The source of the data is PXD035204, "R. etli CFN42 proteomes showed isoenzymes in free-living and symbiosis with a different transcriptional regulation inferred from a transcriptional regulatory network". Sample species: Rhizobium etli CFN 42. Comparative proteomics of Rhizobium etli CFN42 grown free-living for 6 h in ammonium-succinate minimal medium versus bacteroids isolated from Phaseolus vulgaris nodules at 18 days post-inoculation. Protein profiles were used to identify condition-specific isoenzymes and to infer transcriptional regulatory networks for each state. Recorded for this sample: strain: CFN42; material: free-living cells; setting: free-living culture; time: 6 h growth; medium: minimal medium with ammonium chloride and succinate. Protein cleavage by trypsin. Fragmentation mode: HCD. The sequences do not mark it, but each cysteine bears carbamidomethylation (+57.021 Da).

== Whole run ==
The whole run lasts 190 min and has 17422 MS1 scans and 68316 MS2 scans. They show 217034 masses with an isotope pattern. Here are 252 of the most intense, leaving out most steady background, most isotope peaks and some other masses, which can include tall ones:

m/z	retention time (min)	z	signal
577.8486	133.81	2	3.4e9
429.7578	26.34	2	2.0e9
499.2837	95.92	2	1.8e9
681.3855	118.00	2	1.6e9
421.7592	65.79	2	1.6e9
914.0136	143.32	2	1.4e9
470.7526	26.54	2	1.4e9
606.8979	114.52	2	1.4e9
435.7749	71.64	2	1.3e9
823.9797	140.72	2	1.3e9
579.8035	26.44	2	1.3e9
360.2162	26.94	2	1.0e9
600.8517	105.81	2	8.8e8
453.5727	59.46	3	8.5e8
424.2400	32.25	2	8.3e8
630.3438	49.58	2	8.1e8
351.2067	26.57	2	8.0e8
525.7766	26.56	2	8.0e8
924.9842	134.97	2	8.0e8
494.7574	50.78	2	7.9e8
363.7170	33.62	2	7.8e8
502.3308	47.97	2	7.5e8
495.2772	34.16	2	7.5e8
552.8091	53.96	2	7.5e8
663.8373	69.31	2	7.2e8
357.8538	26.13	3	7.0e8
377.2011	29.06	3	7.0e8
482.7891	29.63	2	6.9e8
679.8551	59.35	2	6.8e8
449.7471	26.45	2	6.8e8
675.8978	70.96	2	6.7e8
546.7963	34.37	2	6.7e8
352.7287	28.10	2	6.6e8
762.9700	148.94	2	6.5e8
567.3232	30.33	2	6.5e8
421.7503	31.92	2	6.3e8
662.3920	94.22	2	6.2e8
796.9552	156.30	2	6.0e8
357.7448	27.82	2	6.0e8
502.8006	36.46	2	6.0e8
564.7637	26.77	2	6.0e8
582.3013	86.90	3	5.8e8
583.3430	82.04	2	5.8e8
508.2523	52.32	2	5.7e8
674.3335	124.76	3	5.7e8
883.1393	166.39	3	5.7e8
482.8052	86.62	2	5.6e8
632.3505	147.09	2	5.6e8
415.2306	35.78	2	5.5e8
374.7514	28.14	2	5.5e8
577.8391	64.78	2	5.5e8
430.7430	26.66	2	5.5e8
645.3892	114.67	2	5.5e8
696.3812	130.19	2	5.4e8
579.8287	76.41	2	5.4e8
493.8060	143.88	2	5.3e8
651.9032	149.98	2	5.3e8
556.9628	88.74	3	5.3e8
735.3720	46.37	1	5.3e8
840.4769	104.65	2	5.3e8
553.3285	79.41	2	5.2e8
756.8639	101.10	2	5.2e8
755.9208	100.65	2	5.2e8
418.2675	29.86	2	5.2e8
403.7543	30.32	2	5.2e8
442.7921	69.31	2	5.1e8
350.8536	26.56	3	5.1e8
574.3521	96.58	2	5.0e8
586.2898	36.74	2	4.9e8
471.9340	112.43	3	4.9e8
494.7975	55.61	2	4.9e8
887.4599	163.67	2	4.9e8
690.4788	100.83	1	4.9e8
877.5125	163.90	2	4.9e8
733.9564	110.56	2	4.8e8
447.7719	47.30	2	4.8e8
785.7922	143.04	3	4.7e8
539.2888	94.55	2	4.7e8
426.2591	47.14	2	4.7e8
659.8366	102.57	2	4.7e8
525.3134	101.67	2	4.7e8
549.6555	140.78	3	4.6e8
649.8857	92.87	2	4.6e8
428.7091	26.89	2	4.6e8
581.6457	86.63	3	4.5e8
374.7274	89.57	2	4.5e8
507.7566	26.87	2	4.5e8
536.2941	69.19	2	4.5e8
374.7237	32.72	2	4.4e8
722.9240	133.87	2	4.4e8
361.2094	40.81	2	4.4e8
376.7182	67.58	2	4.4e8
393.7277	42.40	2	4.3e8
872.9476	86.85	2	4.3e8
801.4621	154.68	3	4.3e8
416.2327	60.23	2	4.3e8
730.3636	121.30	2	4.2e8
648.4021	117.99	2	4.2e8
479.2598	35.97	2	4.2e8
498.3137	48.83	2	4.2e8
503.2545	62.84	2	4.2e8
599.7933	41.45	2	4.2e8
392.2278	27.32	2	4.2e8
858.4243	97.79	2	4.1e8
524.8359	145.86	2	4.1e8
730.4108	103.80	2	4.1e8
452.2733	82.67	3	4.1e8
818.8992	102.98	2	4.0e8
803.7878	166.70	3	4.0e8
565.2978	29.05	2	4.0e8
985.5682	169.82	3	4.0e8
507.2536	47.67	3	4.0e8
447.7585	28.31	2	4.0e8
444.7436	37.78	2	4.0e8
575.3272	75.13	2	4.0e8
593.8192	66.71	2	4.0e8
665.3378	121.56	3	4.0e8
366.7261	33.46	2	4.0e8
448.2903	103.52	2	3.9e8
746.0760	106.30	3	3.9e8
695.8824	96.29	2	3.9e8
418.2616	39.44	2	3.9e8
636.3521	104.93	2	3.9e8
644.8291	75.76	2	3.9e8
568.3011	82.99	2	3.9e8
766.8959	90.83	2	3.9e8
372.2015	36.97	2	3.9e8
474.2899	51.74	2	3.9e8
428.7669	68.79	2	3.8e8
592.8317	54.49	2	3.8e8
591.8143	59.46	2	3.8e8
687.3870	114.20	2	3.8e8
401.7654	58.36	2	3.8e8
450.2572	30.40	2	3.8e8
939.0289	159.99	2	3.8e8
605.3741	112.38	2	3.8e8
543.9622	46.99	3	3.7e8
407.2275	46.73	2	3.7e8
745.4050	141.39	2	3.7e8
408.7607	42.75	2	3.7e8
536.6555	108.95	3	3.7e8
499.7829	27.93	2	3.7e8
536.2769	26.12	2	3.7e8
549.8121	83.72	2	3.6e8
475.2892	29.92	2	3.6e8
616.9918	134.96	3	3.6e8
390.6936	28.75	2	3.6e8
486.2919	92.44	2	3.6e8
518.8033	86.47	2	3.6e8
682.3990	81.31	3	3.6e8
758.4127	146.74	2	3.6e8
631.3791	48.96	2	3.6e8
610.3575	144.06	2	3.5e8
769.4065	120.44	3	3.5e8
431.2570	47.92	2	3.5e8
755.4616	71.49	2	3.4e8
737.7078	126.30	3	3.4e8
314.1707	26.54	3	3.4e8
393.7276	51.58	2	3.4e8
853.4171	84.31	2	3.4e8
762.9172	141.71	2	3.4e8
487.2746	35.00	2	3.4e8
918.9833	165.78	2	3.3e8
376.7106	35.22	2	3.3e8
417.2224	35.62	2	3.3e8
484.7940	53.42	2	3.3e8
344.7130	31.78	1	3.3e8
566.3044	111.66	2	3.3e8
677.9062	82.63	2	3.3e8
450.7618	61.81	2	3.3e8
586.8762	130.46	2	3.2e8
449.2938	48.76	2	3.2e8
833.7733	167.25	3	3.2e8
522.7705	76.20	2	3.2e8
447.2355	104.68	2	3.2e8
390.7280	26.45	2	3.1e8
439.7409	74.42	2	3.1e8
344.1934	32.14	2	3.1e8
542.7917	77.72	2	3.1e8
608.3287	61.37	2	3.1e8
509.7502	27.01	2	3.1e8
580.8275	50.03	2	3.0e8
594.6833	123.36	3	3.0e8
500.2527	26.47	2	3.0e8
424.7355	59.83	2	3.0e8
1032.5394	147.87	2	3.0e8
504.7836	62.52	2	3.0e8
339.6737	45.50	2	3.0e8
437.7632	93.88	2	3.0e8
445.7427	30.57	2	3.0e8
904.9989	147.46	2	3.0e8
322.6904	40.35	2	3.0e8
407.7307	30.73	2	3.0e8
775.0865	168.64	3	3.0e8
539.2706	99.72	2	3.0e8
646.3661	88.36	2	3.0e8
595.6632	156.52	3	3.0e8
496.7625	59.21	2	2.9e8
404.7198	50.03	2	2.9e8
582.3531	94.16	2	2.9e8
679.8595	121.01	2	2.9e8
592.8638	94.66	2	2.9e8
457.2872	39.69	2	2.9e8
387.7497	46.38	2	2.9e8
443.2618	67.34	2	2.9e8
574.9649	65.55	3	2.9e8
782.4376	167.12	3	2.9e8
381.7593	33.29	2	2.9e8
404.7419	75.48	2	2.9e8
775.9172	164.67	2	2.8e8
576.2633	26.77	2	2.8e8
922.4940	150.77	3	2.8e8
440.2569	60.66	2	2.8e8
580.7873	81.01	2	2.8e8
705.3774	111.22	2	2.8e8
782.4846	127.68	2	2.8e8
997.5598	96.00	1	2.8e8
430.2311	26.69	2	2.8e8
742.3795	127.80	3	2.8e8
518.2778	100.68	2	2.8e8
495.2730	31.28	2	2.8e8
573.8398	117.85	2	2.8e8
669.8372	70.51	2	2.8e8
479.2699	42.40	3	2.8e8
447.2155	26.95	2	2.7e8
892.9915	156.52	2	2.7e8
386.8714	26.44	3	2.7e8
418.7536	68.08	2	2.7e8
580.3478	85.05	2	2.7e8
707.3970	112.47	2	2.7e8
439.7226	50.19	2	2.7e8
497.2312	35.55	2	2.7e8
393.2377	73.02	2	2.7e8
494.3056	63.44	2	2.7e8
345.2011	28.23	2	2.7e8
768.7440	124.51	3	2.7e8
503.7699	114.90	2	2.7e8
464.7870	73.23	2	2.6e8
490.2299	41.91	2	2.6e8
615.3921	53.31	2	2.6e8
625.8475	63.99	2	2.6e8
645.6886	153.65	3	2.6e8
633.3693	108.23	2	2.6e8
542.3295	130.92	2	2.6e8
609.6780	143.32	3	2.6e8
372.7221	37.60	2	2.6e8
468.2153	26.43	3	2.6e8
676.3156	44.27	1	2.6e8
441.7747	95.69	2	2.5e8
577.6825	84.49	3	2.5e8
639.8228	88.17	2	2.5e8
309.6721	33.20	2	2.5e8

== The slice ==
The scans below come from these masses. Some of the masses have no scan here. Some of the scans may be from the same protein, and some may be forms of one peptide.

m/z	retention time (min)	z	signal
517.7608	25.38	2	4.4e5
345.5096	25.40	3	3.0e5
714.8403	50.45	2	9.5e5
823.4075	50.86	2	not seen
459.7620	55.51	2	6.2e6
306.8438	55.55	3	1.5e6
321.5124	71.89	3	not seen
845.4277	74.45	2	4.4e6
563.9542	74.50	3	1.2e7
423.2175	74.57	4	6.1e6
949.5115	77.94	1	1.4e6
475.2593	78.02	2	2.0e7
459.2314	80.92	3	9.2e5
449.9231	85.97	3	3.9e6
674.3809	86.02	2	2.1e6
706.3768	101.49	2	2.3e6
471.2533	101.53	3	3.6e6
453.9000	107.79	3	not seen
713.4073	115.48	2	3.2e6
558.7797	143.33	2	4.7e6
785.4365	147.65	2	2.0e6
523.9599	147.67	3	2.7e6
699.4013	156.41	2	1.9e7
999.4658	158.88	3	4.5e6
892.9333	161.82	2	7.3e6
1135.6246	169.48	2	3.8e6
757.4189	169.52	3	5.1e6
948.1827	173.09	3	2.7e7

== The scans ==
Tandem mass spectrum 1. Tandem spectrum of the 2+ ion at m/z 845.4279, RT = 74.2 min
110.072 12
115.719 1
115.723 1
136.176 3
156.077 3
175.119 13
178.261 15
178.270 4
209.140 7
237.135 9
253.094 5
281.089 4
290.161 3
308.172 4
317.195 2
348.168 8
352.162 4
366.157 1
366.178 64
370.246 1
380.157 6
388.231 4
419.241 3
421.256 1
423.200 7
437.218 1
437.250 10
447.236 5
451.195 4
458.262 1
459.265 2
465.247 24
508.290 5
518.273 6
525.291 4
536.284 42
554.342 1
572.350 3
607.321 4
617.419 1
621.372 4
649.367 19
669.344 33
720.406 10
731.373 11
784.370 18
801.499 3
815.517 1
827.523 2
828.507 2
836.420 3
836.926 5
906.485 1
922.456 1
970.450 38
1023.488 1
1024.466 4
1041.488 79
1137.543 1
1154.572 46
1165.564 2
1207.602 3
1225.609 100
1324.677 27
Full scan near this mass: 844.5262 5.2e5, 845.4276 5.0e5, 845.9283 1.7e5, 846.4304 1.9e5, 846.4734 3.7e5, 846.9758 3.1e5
Possible identities:
1. IDHVAIAWDGSHAAAR, almost certain, 99%
From: Universal stress UspA protein (RHE_PC00109, Q2K1F4)
Identified fragments: 110.072: immonium H; 175.119: y1; 209.140: internal HV-CO; 237.135: internal HV; 253.094: internal DH; 308.172: internal HVA; 317.195: y3; 348.168: b3-H2O; 352.162: internal DHV; 366.178: b3; 388.231: y4; 421.256: internal HVAI; 423.200: internal DHVA; 437.250: a4; 447.236: b4-H2O; 465.247: b4; 508.290: a5; 518.273: b5-H2O; 525.291: y5; 536.284: b5; 621.372: a6; 649.367: b6; 669.344: y7; 720.406: b7; 731.373: y14^2+; 784.370: y8; 836.420: p-H2O^2+; 836.926: p-H2O^2+ isotope; 906.485: b8; 970.450: y9; 1024.466: y10-NH3; 1041.488: y10; 1137.543: y11-NH3; 1154.572: y11; 1165.564: b11; 1207.602: y12-H2O; 1225.609: y12; 1324.677: y13

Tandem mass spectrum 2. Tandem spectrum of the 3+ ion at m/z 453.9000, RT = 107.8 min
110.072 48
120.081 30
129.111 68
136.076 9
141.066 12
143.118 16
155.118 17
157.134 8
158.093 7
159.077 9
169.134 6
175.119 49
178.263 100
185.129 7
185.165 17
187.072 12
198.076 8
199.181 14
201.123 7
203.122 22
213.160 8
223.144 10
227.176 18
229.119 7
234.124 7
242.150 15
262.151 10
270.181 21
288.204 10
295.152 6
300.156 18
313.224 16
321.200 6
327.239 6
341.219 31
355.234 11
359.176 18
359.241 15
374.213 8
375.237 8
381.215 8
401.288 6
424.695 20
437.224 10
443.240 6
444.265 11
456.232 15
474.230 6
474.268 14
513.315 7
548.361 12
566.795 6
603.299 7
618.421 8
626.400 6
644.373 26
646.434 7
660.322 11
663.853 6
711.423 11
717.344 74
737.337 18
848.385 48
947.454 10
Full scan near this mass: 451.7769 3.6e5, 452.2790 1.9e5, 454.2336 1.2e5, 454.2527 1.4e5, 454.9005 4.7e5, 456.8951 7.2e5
Possible identities:
1. ADLLVMGGFGHSR, almost certain, 99%
From: Universal stress UspA protein (RHE_PC00109, Q2K1F4)
Identified fragments: 110.072: immonium H; 120.081: immonium F; 158.093: y1-NH3; 159.077: a2; 175.119: y1; 187.072: b2; 262.151: y2; 300.156: b3; 359.176: y7^2+; 424.695: y8^2+; 456.232: y4; 474.230: y9^2+; 603.299: y5; 660.322: y6; 717.344: y7; 848.385: y8; 947.454: y9

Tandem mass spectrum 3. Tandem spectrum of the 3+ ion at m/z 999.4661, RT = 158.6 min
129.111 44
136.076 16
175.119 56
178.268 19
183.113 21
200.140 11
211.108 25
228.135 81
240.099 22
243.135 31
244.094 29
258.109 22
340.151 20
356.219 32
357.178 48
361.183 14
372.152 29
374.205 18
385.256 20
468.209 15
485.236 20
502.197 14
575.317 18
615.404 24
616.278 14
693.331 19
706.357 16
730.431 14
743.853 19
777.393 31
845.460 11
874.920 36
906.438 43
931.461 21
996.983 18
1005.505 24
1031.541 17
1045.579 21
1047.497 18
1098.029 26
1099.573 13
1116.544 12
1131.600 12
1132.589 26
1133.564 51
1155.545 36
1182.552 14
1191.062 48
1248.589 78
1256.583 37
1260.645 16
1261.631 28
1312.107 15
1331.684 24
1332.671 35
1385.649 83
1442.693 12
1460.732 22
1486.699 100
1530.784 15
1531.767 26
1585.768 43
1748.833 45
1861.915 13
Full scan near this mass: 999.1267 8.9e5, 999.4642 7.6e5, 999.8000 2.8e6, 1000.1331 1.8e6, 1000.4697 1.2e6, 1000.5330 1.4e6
Possible identities:
1. LNEQMADTTMIYVTHDQVEAMTLADR, almost certain, 99%
From: Alpha-glucoside ABC transporter, ATP-binding protein (aglK, Q2KCC0)
Identified fragments: 136.076: immonium Y; 175.119: y1; 200.140: a2; 211.108: b2-NH3; 228.135: b2; 240.099: internal EQ-H2O; 244.094: internal NE; 258.109: internal EQ; 340.151: b3-NH3; 357.178: b3; 361.183: y3; 372.152: internal NEQ; 468.209: b4-NH3; 485.236: b4; 575.317: y5; 616.278: b5; 693.331: y12^2+; 706.357: y6; 743.853: y13^2+; 777.393: y7; 874.920: y15^2+; 906.438: y8; 931.461: y16^2+; 996.983: y17^2+; 1005.505: y9; 1047.497: y18^2+; 1098.029: y19^2+; 1116.544: y10-NH3; 1133.564: y10; 1155.545: y20^2+; 1182.552: y21-NH3^2+; 1191.062: y21^2+; 1248.589: y11; 1256.583: y22^2+; 1312.107: y23-NH3^2+; 1385.649: y12; 1486.699: y13; 1585.768: y14; 1748.833: y15; 1861.915: y16

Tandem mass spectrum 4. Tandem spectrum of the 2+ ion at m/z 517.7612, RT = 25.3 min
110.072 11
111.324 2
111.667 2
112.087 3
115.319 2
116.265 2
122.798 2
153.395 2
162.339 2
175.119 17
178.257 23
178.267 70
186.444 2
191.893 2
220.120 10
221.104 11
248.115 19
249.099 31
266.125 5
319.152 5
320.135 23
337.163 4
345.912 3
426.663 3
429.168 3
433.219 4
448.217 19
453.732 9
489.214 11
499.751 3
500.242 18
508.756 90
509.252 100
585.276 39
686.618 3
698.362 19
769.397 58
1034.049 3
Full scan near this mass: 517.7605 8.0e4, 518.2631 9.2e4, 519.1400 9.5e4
Possible identities:
1. QHALHSGER, almost certain, 99%
From: Hypothetical conserved protein (RHE_CH04046, Q2K2Z6)
Identified fragments: 110.072: immonium H; 112.087: immonium R-NH3; 175.119: y1; 248.115: b2-H2O; 249.099: b2-NH3; 266.125: b2; 319.152: b3-H2O; 320.135: b3-NH3; 337.163: b3; 433.219: b4-NH3; 448.217: y4; 453.732: y8^2+; 508.756: p-H2O^2+; 509.252: p-NH3^2+; 585.276: y5; 698.362: y6; 769.397: y7

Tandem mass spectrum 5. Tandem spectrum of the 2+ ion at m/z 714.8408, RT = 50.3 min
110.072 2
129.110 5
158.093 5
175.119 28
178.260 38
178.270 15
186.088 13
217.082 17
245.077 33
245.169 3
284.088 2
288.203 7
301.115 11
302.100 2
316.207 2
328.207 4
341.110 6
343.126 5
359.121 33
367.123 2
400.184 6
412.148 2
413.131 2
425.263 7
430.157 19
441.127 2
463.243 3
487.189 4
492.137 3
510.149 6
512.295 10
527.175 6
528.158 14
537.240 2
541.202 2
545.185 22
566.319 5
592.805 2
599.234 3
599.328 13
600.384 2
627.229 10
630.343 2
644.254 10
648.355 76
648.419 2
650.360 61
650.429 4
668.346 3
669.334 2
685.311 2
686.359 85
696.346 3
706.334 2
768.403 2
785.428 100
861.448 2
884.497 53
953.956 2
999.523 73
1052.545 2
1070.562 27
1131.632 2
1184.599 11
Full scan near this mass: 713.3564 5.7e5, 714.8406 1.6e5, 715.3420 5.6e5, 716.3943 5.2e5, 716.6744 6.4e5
Possible identities:
1. DENADVVSSSHIR, almost certain, 99%
From: Riboflavin biosynthesis protein (ribF, Q2KBZ4)
Identified fragments: 110.072: immonium H; 158.093: y1-NH3; 175.119: y1; 186.088: internal NA; 217.082: a2; 245.077: b2; 288.203: y2; 301.115: internal NAD; 341.110: b3-H2O; 359.121: b3; 400.184: internal NADV; 412.148: b4-H2O; 413.131: b4-NH3; 425.263: y3; 430.157: b4; 512.295: y4; 527.175: b5-H2O; 528.158: b5-NH3; 545.185: b5; 592.805: y11^2+; 599.328: y5; 627.229: b6-NH3; 644.254: b6; 668.346: y6-H2O; 669.334: y6-NH3; 686.359: y6; 706.334: p-NH3^2+; 768.403: y7-NH3; 785.428: y7; 884.497: y8; 999.523: y9; 1052.545: y10-H2O; 1070.562: y10; 1184.599: y11

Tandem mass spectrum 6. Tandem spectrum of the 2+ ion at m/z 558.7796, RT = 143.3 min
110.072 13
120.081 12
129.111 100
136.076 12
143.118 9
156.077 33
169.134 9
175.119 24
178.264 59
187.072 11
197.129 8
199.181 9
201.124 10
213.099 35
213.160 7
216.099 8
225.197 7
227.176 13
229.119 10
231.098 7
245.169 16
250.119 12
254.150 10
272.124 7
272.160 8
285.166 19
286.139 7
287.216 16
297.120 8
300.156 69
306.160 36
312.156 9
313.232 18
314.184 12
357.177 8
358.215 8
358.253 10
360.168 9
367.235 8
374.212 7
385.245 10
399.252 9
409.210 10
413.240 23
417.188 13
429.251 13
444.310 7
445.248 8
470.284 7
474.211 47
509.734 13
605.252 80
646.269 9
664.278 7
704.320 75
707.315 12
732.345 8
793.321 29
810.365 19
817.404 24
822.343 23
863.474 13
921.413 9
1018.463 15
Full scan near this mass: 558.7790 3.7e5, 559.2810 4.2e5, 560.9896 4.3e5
Relative to scan 2, this peptide measures about 243.13 Da lighter. Recurring here: that scan's b2 and b3. Shifted by that mass: that scan's y4 to 213.099 (y2 here), y5 to 360.168 (y3 here), y6 to 417.188 (y4 here), y7 to 474.211 (y5 here), y8 to 605.252 (y6 here).
Possible identities:
1. ADLLVMGGFGH, almost certain, 99%
From: Universal stress UspA protein (RHE_PC00109, Q2K1F4)
Identified fragments: 110.072: immonium H; 120.081: immonium F; 156.077: y1; 187.072: b2; 213.099: y2; 272.160: a3; 300.156: b3; 360.168: y3; 385.245: a4; 409.210: y8^2+; 413.240: b4; 417.188: y4; 474.211: y5; 605.252: y6; 704.320: y7; 817.404: y8

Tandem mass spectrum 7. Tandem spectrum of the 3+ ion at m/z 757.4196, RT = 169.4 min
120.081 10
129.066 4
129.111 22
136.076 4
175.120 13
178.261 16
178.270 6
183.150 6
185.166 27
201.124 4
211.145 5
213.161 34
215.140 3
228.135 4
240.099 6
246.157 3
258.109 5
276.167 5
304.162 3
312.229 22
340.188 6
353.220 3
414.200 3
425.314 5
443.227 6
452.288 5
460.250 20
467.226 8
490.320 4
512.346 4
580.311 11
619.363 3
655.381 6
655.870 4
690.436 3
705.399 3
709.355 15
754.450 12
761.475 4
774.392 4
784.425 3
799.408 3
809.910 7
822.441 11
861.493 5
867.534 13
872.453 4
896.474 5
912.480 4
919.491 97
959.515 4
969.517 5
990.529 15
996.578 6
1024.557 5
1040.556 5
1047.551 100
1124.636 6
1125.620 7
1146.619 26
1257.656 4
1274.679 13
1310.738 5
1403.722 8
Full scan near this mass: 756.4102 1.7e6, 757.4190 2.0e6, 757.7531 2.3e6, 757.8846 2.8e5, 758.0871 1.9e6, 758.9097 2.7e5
Possible identities:
1. IVVLSAGNIEQVGAPLELYER, almost certain, 99%
From: Alpha-glucoside ABC transporter, ATP-binding protein (aglK, Q2KCC0)
Identified fragments: 129.066: internal AG; 136.076: immonium Y; 175.120: y1; 183.150: internal PL-CO; 185.166: a2; 201.124: internal LS; 211.145: internal PL; 213.161: b2; 228.135: internal NI; 240.099: internal EQ-H2O; 258.109: internal EQ; 304.162: y2; 312.229: b3; 340.188: internal PLE; 414.200: internal GNIE; 425.314: b4; 460.250: y7^2+; 467.226: y3; 512.346: b5; 580.311: y4; 709.355: y5; 754.450: b8; 822.441: y6; 867.534: b9; 919.491: y7; 990.529: y8; 996.578: b10; 1047.551: y9; 1124.636: b11; 1146.619: y10; 1257.656: y11-NH3; 1274.679: y11; 1403.722: y12

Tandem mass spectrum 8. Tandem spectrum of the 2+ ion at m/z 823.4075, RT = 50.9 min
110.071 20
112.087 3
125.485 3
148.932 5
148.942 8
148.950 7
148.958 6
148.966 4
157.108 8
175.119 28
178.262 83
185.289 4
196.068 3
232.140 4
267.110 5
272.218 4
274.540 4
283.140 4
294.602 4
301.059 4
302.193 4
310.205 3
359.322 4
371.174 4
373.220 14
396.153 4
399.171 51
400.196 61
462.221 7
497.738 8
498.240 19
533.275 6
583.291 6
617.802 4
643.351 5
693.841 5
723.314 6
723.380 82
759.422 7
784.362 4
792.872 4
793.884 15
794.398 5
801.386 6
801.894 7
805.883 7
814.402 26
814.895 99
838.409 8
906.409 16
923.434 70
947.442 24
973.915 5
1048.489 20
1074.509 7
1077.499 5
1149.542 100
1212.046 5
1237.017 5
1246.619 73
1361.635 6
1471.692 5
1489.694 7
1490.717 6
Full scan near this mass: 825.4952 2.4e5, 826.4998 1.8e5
Possible identities:
1. RQDGTLHDAVASYGR, almost certain, 99%
From: Riboflavin biosynthesis protein (ribF, Q2KBZ4)
Identified fragments: 110.071: immonium H; 112.087: immonium R-NH3; 157.108: y1-H2O; 175.119: y1; 232.140: y2; 400.196: b3; 462.221: b8^2+; 497.738: b9^2+; 617.802: b12-NH3^2+; 723.380: y7; 814.402: p-H2O^2+; 814.895: p-NH3^2+; 838.409: y8; 906.409: b8-NH3; 923.434: b8; 1246.619: y12; 1361.635: y13; 1471.692: b14; 1489.694: y14

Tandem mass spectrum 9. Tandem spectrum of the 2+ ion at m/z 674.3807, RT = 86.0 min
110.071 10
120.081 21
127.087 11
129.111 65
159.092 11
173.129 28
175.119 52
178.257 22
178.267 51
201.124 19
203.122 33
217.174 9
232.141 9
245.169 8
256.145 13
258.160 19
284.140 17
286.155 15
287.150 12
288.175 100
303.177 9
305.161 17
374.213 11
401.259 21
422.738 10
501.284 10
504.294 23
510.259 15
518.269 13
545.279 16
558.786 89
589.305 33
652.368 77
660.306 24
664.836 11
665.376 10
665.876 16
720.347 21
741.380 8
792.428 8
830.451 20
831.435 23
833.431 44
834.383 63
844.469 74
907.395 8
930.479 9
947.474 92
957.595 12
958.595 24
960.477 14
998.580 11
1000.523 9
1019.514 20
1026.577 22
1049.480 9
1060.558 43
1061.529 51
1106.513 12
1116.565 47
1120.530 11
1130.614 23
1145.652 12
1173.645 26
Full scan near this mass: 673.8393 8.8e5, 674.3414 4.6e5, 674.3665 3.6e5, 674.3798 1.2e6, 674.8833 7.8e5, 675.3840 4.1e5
Possible identities:
1. TVFRPQTPVFR, almost certain, 99%
From: Riboflavin biosynthesis protein (ribF, Q2KBZ4)
Identified fragments: 120.081: immonium F; 173.129: a2; 175.119: y1; 201.124: b2; 305.161: y2-NH3; 374.213: y6^2+; 422.738: y7^2+; 501.284: y4-NH3; 504.294: b4; 665.376: p-H2O^2+; 830.451: b7; 844.469: y7; 998.580: a9; 1026.577: b9; 1130.614: y9-NH3; 1145.652: a10; 1173.645: b10

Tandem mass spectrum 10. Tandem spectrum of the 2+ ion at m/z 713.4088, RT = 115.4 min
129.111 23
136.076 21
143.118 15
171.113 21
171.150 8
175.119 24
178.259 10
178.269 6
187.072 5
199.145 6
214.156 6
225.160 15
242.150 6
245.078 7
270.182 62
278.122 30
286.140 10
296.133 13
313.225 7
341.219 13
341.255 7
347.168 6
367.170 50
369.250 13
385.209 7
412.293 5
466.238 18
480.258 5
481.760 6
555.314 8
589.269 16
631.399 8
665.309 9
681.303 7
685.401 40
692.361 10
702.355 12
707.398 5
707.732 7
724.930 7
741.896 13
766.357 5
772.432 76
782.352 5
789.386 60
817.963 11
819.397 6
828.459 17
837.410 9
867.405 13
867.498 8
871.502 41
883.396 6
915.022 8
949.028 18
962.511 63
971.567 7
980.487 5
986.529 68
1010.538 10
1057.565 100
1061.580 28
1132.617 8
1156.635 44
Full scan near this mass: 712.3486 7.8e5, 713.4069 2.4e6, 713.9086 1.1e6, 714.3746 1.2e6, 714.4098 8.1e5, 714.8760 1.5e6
Possible identities:
1. GLVVADVSPNTVVR, almost certain, 99%
From: Hypothetical conserved protein (RHE_CH02195, Q2K860)
Identified fragments: 143.118: a2; 171.113: b2; 171.150: internal VV-CO; 175.119: y1; 187.072: internal AD; 199.145: internal VV; 270.182: b3; 286.140: internal VAD; 341.255: a4; 369.250: b4; 385.209: internal VVAD; 555.314: b6; 685.401: y6; 772.432: y7; 871.502: y8; 986.529: y9; 1057.565: y10; 1156.635: y11

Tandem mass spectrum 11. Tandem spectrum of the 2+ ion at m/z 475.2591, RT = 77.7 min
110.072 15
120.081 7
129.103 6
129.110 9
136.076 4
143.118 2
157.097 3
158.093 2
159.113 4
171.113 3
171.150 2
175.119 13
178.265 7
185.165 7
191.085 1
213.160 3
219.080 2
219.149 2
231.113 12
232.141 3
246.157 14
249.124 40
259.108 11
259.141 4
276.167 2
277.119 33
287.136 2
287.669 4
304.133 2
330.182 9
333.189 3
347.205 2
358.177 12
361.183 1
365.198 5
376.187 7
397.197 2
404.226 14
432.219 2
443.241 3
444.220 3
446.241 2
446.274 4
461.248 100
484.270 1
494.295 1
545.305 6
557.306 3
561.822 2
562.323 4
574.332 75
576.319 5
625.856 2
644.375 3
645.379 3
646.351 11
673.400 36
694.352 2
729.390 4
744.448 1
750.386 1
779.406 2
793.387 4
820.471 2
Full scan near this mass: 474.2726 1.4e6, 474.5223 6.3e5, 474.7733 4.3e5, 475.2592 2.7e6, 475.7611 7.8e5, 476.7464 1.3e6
Possible identities:
1. EFVLGGATR, almost certain, 99%
From: Universal stress UspA protein (RHE_PC00109, Q2K1F4)
Identified fragments: 120.081: immonium F; 143.118: internal LG-CO; 158.093: y1-NH3; 171.113: internal LG; 175.119: y1; 185.165: internal VL-CO; 213.160: internal VL; 249.124: a2; 259.108: b2-H2O; 259.141: y2-NH3; 276.167: y2; 277.119: b2; 287.136: internal GGAT; 287.669: y6^2+; 330.182: y3-NH3; 347.205: y3; 358.177: b3-H2O; 376.187: b3; 404.226: y4; 443.241: y5-H2O; 444.220: y5-NH3; 461.248: y5; 557.306: y6-NH3; 574.332: y6; 673.400: y7; 820.471: y8

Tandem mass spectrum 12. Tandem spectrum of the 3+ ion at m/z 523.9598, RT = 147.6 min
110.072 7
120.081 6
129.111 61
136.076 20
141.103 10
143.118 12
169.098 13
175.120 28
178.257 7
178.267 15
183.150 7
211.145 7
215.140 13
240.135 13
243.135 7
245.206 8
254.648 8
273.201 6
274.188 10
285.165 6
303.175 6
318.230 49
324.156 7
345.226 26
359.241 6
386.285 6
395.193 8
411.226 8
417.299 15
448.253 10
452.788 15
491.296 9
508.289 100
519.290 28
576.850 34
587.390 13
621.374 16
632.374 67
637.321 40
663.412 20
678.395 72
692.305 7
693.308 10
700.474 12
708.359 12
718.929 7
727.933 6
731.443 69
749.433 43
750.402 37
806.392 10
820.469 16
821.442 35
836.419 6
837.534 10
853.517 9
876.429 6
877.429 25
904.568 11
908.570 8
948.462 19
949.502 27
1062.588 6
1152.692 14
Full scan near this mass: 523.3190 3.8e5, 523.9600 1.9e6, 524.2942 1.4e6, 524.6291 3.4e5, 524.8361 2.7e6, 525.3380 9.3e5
Possible identities:
1. LPPEAELAAGIYAVR, almost certain, 99%
From: Riboflavin biosynthesis protein (ribF, Q2KBZ4)
Identified fragments: 136.076: immonium Y; 175.120: y1; 183.150: a2; 211.145: b2; 215.140: internal EL-CO; 243.135: internal EL; 254.648: y4^2+; 274.188: y2; 324.156: internal PPE; 345.226: y3; 395.193: internal PPEA; 508.289: y4; 621.374: y5; 637.321: b6; 678.395: y6; 749.433: y7; 750.402: b7; 820.469: y8; 821.442: b8; 949.502: b10; 1062.588: b11

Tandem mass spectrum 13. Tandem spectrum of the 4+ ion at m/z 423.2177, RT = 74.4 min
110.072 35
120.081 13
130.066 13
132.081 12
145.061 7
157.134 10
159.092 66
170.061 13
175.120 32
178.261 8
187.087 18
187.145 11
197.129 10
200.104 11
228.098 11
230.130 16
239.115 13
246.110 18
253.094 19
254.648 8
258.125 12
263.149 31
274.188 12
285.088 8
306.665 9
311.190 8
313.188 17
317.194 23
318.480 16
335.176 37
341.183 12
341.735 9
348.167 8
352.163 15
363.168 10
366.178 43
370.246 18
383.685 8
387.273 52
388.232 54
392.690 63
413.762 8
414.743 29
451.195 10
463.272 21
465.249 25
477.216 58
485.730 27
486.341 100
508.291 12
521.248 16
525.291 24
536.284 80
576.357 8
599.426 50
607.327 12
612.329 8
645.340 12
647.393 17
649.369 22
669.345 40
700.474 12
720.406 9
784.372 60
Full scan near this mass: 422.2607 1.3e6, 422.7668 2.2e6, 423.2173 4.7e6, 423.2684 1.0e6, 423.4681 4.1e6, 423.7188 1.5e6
Same neutral mass as scan 1, in a different charge state and at about the same time. Recurring here: scan 1's b6, b7, y1, y3, y4, y5, y7 and y8.
Possible identities:
1. IDHVAIAWDGSHAAAR, almost certain, 99%
From: Universal stress UspA protein (RHE_PC00109, Q2K1F4)
Identified fragments: 110.072: immonium H; 159.092: immonium W; 175.120: y1; 230.130: internal AW-CO; 253.094: internal DH; 258.125: internal AW; 263.149: y5^2+; 306.665: y6^2+; 317.194: y3; 335.176: y7^2+; 348.167: b3-H2O; 352.163: internal DHV; 366.178: b3; 383.685: y8-H2O^2+; 388.232: y4; 392.690: y8^2+; 465.249: b4; 477.216: y9-NH3^2+; 485.730: y9^2+; 508.291: a5; 521.248: y10^2+; 525.291: y5; 536.284: b5; 649.369: b6; 669.345: y7; 720.406: b7; 784.372: y8
Likely also present: SGTLVLVR, 2+, precursor 422.77. Ions: 145.061: b2; 246.110: b3; 274.188: y2; 387.273: y3; 486.341: y4; 599.426: y5; 700.474: y6

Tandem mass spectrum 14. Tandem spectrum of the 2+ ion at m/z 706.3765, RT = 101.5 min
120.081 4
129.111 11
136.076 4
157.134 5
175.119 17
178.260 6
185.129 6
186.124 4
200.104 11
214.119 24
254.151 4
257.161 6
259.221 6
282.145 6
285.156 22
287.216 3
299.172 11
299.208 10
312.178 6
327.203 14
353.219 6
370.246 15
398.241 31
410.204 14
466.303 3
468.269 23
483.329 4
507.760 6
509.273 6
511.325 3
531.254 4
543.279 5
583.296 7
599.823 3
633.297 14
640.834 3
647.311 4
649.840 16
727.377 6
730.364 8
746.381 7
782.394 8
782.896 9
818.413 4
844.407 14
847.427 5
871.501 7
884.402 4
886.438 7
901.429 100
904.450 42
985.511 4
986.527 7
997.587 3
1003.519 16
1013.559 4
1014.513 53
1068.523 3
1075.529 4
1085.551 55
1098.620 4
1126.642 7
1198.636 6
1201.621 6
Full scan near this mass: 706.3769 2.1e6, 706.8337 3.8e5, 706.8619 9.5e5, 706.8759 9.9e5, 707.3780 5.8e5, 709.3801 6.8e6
Possible identities:
1. GGVIAIGNFDGVHR, almost certain, 99%
From: Riboflavin biosynthesis protein (ribF, Q2KBZ4)
Identified fragments: 120.081: immonium F; 157.134: internal IA-CO; 175.119: y1; 185.129: internal IA; 186.124: a3; 214.119: b3; 285.156: internal IGN; 299.208: a4; 312.178: y2; 327.203: b4; 370.246: a5; 398.241: b5; 468.269: y4; 483.329: a6; 507.760: y9^2+; 511.325: b6; 543.279: y10^2+; 583.296: y5; 599.823: y11^2+; 730.364: y6; 844.407: y7; 884.402: y8-NH3; 901.429: y8; 1014.513: y9; 1068.523: y10-NH3; 1085.551: y10; 1198.636: y11

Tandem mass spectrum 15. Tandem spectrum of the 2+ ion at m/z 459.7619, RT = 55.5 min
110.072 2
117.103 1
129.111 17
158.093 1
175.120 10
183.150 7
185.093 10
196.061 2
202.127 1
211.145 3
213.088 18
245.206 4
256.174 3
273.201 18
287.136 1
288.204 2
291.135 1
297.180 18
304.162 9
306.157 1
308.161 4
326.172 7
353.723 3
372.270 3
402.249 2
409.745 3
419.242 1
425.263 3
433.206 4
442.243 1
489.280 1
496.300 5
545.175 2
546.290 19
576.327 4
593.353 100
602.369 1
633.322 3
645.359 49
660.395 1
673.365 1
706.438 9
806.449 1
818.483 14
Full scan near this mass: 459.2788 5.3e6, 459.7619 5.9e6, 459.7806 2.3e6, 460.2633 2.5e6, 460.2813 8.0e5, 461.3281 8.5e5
Possible identities:
1. DPLPAHLR, almost certain, 99%
From: Riboflavin biosynthesis protein (ribF, Q2KBZ4)
Identified fragments: 110.072: immonium H; 158.093: y1-NH3; 175.120: y1; 183.150: internal PL-CO; 185.093: a2; 211.145: internal PL; 213.088: b2; 288.204: y2; 297.180: y5^2+; 306.157: internal PAH; 308.161: b3-H2O; 326.172: b3; 353.723: y6^2+; 402.249: y7^2+; 419.242: internal LPAH; 425.263: y3; 496.300: y4; 576.327: y5-NH3; 593.353: y5; 706.438: y6

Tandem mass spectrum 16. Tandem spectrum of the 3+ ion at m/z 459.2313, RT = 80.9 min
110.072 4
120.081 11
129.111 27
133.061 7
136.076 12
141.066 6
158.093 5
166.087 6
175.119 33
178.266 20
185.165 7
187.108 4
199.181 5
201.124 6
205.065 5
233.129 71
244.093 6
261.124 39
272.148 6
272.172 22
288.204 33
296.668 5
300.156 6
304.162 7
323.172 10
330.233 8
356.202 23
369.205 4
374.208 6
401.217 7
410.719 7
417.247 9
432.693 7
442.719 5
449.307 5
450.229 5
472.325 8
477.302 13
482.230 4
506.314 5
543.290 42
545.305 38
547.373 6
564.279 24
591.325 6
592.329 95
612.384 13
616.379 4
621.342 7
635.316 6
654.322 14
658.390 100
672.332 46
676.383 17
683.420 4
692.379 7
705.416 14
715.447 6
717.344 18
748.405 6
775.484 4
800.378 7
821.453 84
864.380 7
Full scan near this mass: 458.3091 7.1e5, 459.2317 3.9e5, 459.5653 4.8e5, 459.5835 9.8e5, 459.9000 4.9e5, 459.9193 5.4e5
Against scan 2, this peptide measures about 15.99 Da heavier. The peaks in common include that scan's b3, y1 and y7. Moved by the same mass, divided by the ion's charge: scan 2's y8 to 864.380, y8^2+ to 432.693, y9^2+ to 482.230.
Possible identities:
1. ADLLVM(ox)GGFGHSR, highly likely, 90%
From: Universal stress UspA protein (RHE_PC00109, Q2K1F4)
Identified fragments: 110.072: immonium H; 120.081: immonium F; 158.093: y1-NH3; 175.119: y1; 300.156: b3; 432.693: y8^2+; 450.229: y9-CH4SO^2+; 482.230: y9^2+; 717.344: y7; 800.378: y8-CH4SO; 864.380: y8

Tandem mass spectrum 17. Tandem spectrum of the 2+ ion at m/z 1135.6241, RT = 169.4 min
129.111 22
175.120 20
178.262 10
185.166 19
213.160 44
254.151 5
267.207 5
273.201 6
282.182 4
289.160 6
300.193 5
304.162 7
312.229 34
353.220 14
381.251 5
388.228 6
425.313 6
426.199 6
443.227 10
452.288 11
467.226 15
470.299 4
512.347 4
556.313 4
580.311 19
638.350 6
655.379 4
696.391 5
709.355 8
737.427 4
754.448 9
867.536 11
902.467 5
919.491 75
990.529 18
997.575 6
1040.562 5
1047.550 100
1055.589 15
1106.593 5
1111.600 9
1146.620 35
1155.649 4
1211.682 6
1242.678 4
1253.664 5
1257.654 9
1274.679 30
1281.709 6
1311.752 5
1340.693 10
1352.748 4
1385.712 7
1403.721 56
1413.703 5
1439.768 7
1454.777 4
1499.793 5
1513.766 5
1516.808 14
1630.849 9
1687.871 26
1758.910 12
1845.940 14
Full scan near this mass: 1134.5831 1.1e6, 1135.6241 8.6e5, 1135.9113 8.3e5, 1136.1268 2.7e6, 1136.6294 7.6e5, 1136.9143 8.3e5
Same neutral mass as scan 7, at another charge and at about the same time. The peaks in common include scan 7's y4, y5, y7, y8, y9, y10, y11 and y12.
Possible identities:
1. IVVLSAGNIEQVGAPLELYER, almost certain, 99%
From: Alpha-glucoside ABC transporter, ATP-binding protein (aglK, Q2KCC0)
Identified fragments: 175.120: y1; 185.166: a2; 213.160: b2; 282.182: internal APL; 300.193: internal VLS; 304.162: y2; 312.229: b3; 425.313: b4; 467.226: y3; 512.347: b5; 580.311: y4; 709.355: y5; 737.427: b8-NH3; 754.448: b8; 867.536: b9; 902.467: y7-NH3; 919.491: y7; 990.529: y8; 1047.550: y9; 1146.620: y10; 1257.654: y11-NH3; 1274.679: y11; 1385.712: y12-H2O; 1403.721: y12; 1516.808: y13; 1630.849: y14; 1687.871: y15; 1758.910: y16; 1845.940: y17

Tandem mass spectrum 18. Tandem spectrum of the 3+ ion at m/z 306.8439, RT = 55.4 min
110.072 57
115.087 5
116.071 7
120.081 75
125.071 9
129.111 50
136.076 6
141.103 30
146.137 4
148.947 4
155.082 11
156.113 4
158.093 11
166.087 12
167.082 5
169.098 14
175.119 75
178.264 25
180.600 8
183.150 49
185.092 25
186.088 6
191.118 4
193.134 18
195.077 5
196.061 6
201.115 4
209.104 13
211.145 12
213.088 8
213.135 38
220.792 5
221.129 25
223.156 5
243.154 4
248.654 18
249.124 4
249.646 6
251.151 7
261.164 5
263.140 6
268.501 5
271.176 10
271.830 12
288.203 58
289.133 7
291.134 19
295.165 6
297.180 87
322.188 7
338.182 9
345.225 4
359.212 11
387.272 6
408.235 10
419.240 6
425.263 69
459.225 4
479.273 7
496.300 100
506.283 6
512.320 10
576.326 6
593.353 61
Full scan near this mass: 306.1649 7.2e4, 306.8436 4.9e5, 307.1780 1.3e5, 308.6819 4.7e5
The same neutral mass as scan 15, in a different charge state and at about the same time. Recurring here: scan 15's b2, y1, y2, y3, y4, y5 and y5^2+.
Possible identities:
1. DPLPAHLR, almost certain, 99%
From: Riboflavin biosynthesis protein (ribF, Q2KBZ4)
Identified fragments: 110.072: immonium H; 141.103: internal PA-CO; 158.093: y1-NH3; 169.098: internal PA; 175.119: y1; 183.150: internal PL-CO; 185.092: a2; 195.077: b2-H2O; 209.104: internal AH; 211.145: internal PL; 213.088: b2; 213.135: y3^2+; 223.156: internal HL-CO; 248.654: y4^2+; 251.151: internal HL; 268.501: y7^3+; 271.176: y2-NH3; 288.203: y2; 297.180: y5^2+; 322.188: internal AHL; 408.235: y3-NH3; 419.240: internal LPAH; 425.263: y3; 479.273: y4-NH3; 496.300: y4; 576.326: y5-NH3; 593.353: y5

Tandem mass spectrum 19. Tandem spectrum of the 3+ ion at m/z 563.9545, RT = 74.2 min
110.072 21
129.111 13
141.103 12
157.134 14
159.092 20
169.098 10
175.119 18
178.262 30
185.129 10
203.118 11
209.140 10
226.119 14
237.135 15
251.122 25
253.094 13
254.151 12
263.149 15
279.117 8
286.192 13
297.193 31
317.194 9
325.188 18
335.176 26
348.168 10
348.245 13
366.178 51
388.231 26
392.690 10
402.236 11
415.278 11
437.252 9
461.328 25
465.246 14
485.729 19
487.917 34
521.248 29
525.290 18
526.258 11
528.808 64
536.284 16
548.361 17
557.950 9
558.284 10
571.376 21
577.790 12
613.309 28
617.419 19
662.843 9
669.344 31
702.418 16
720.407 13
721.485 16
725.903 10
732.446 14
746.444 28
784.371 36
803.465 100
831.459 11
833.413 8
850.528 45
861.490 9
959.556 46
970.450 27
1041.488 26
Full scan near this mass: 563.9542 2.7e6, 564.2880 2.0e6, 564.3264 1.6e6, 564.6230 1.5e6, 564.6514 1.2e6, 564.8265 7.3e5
The same neutral mass as scan 13, in a different charge state and at about the same time. Shared peaks include scan 13's y5, y5^2+, y7, y7^2+, y8, y8^2+, y9^2+ and y10^2+.
Possible identities:
1. IDHVAIAWDGSHAAAR, almost certain, 99%
From: Universal stress UspA protein (RHE_PC00109, Q2K1F4)
Identified fragments: 110.072: immonium H; 157.134: internal AI-CO; 159.092: immonium W; 175.119: y1; 185.129: internal AI; 209.140: internal HV-CO; 237.135: internal HV; 253.094: internal DH; 263.149: y5^2+; 317.194: y3; 325.188: b6^2+; 335.176: y7^2+; 348.168: b3-H2O; 366.178: b3; 388.231: y4; 392.690: y8^2+; 437.252: a4; 465.246: b4; 485.729: y9^2+; 487.917: y14^3+; 521.248: y10^2+; 525.290: y5; 526.258: y15^3+; 536.284: b5; 557.950: p-H2O^3+; 558.284: p-NH3^3+; 577.790: y11^2+; 613.309: y12^2+; 662.843: y13^2+; 669.344: y7; 720.407: b7; 784.371: y8; 970.450: y9; 1041.488: y10

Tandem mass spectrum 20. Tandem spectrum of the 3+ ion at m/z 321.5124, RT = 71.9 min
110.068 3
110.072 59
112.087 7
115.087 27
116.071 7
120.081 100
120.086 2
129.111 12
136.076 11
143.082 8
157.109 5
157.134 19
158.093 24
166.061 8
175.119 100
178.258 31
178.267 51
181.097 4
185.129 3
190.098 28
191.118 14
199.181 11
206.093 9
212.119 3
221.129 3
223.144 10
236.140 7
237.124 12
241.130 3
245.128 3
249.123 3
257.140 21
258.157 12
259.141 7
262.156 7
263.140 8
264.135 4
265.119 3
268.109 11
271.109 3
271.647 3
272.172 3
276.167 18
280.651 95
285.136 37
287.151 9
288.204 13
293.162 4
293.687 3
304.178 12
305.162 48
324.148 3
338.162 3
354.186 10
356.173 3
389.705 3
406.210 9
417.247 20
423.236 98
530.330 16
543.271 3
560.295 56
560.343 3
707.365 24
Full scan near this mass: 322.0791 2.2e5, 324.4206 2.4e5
Possible identities:
1. LAAFHFTR, almost certain, 99%
From: Hypothetical conserved protein (RHE_CH04046, Q2K2Z6)
Identified fragments: 110.072: immonium H; 112.087: immonium R-NH3; 115.087: internal AA-CO; 120.081: immonium F; 143.082: internal AA; 157.109: y1-H2O; 157.134: a2; 158.093: y1-NH3; 175.119: y1; 185.129: b2; 212.119: y3^2+; 221.129: internal FT-CO; 249.123: internal FT; 257.140: internal FH-CO; 258.157: y2-H2O; 259.141: y2-NH3; 271.647: y4-H2O^2+; 276.167: y2; 280.651: y4^2+; 285.136: internal FH; 354.186: y5^2+; 356.173: internal AFH; 389.705: y6^2+; 406.210: y3-NH3; 423.236: y3; 543.271: y4-NH3; 560.295: y4; 707.365: y5

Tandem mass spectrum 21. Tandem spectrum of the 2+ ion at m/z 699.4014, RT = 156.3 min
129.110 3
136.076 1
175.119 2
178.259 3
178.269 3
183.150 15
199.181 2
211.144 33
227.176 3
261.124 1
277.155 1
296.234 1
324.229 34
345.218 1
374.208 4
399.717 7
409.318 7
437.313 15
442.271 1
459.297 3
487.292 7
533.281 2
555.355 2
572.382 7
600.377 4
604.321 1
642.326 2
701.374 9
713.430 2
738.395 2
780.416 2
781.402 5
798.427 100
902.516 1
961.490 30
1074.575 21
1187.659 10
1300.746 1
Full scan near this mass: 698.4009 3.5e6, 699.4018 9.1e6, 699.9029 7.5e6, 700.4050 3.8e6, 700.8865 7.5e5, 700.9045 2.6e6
Possible identities:
1. PLILYPPAPFGGR, almost certain, 99%
From: Universal stress UspA protein (RHE_PC00109, Q2K1F4)
Identified fragments: 136.076: immonium Y; 175.119: y1; 183.150: a2; 199.181: internal LI-CO; 211.144: b2; 227.176: internal LI; 261.124: internal YP; 277.155: internal LY; 296.234: a3; 324.229: b3; 374.208: internal LYP; 399.717: y8^2+; 409.318: a4; 437.313: b4; 487.292: internal ILYP; 533.281: y5; 572.382: a5; 600.377: b5; 604.321: y6; 701.374: y7; 781.402: y8-NH3; 798.427: y8; 961.490: y9; 1074.575: y10; 1187.659: y11; 1300.746: y12

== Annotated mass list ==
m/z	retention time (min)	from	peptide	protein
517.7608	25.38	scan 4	QHALHSGER	Hypothetical conserved protein (Q2K2Z6)
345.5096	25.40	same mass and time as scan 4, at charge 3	QHALHSGER	Hypothetical conserved protein (Q2K2Z6)
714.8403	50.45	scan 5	DENADVVSSSHIR	ribF
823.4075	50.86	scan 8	RQDGTLHDAVASYGR	ribF
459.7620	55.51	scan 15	DPLPAHLR	ribF
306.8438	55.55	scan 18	DPLPAHLR	ribF
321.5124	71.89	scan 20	LAAFHFTR	Hypothetical conserved protein (Q2K2Z6)
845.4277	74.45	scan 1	IDHVAIAWDGSHAAAR	Universal stress UspA protein (Q2K1F4)
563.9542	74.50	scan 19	IDHVAIAWDGSHAAAR	Universal stress UspA protein (Q2K1F4)
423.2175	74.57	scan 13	IDHVAIAWDGSHAAAR	Universal stress UspA protein (Q2K1F4)
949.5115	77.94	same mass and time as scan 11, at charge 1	EFVLGGATR	Universal stress UspA protein (Q2K1F4)
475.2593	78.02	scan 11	EFVLGGATR	Universal stress UspA protein (Q2K1F4)
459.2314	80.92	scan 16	ADLLVM(ox)GGFGHSR	Universal stress UspA protein (Q2K1F4)
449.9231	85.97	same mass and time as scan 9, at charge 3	TVFRPQTPVFR	ribF
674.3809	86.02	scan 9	TVFRPQTPVFR	ribF
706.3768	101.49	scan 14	GGVIAIGNFDGVHR	ribF
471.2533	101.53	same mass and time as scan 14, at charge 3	GGVIAIGNFDGVHR	ribF
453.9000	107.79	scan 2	ADLLVMGGFGHSR	Universal stress UspA protein (Q2K1F4)
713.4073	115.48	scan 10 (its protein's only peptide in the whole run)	GLVVADVSPNTVVR	Hypothetical conserved protein (Q2K860) (rests on one peptide)
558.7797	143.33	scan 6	ADLLVMGGFGH	Universal stress UspA protein (Q2K1F4)
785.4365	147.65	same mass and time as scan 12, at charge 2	LPPEAELAAGIYAVR	ribF
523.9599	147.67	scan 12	LPPEAELAAGIYAVR	ribF
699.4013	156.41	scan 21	PLILYPPAPFGGR	Universal stress UspA protein (Q2K1F4)
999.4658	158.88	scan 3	LNEQMADTTMIYVTHDQVEAMTLADR	aglK
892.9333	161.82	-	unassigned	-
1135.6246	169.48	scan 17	IVVLSAGNIEQVGAPLELYER	aglK
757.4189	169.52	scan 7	IVVLSAGNIEQVGAPLELYER	aglK
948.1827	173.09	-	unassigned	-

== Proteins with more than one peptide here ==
- Scans 1, 2, 6, 11, 13, 16, 19 and 21: 5 peptides of Universal stress UspA protein (RHE_PC00109, Q2K1F4). These scans cover residues 139-167, 237-249 and 252-260 of its 274 residues.
- Scans 3, 7 and 17: 2 peptides of Alpha-glucoside ABC transporter, ATP-binding protein (aglK, Q2KCC0). These scans cover residues 179-225 of its 362 residues.
- Scans 4 and 20: 2 peptides of Hypothetical conserved protein (RHE_CH04046, Q2K2Z6). These scans cover residues 15-23 and 199-206 of its 320 residues.
- Scans 5, 8, 9, 12, 14, 15 and 18: 6 peptides of Riboflavin biosynthesis protein (ribF, Q2KBZ4). These scans cover residues 11-32, 63-73, 161-173, 217-231 and 234-248 of its 327 residues.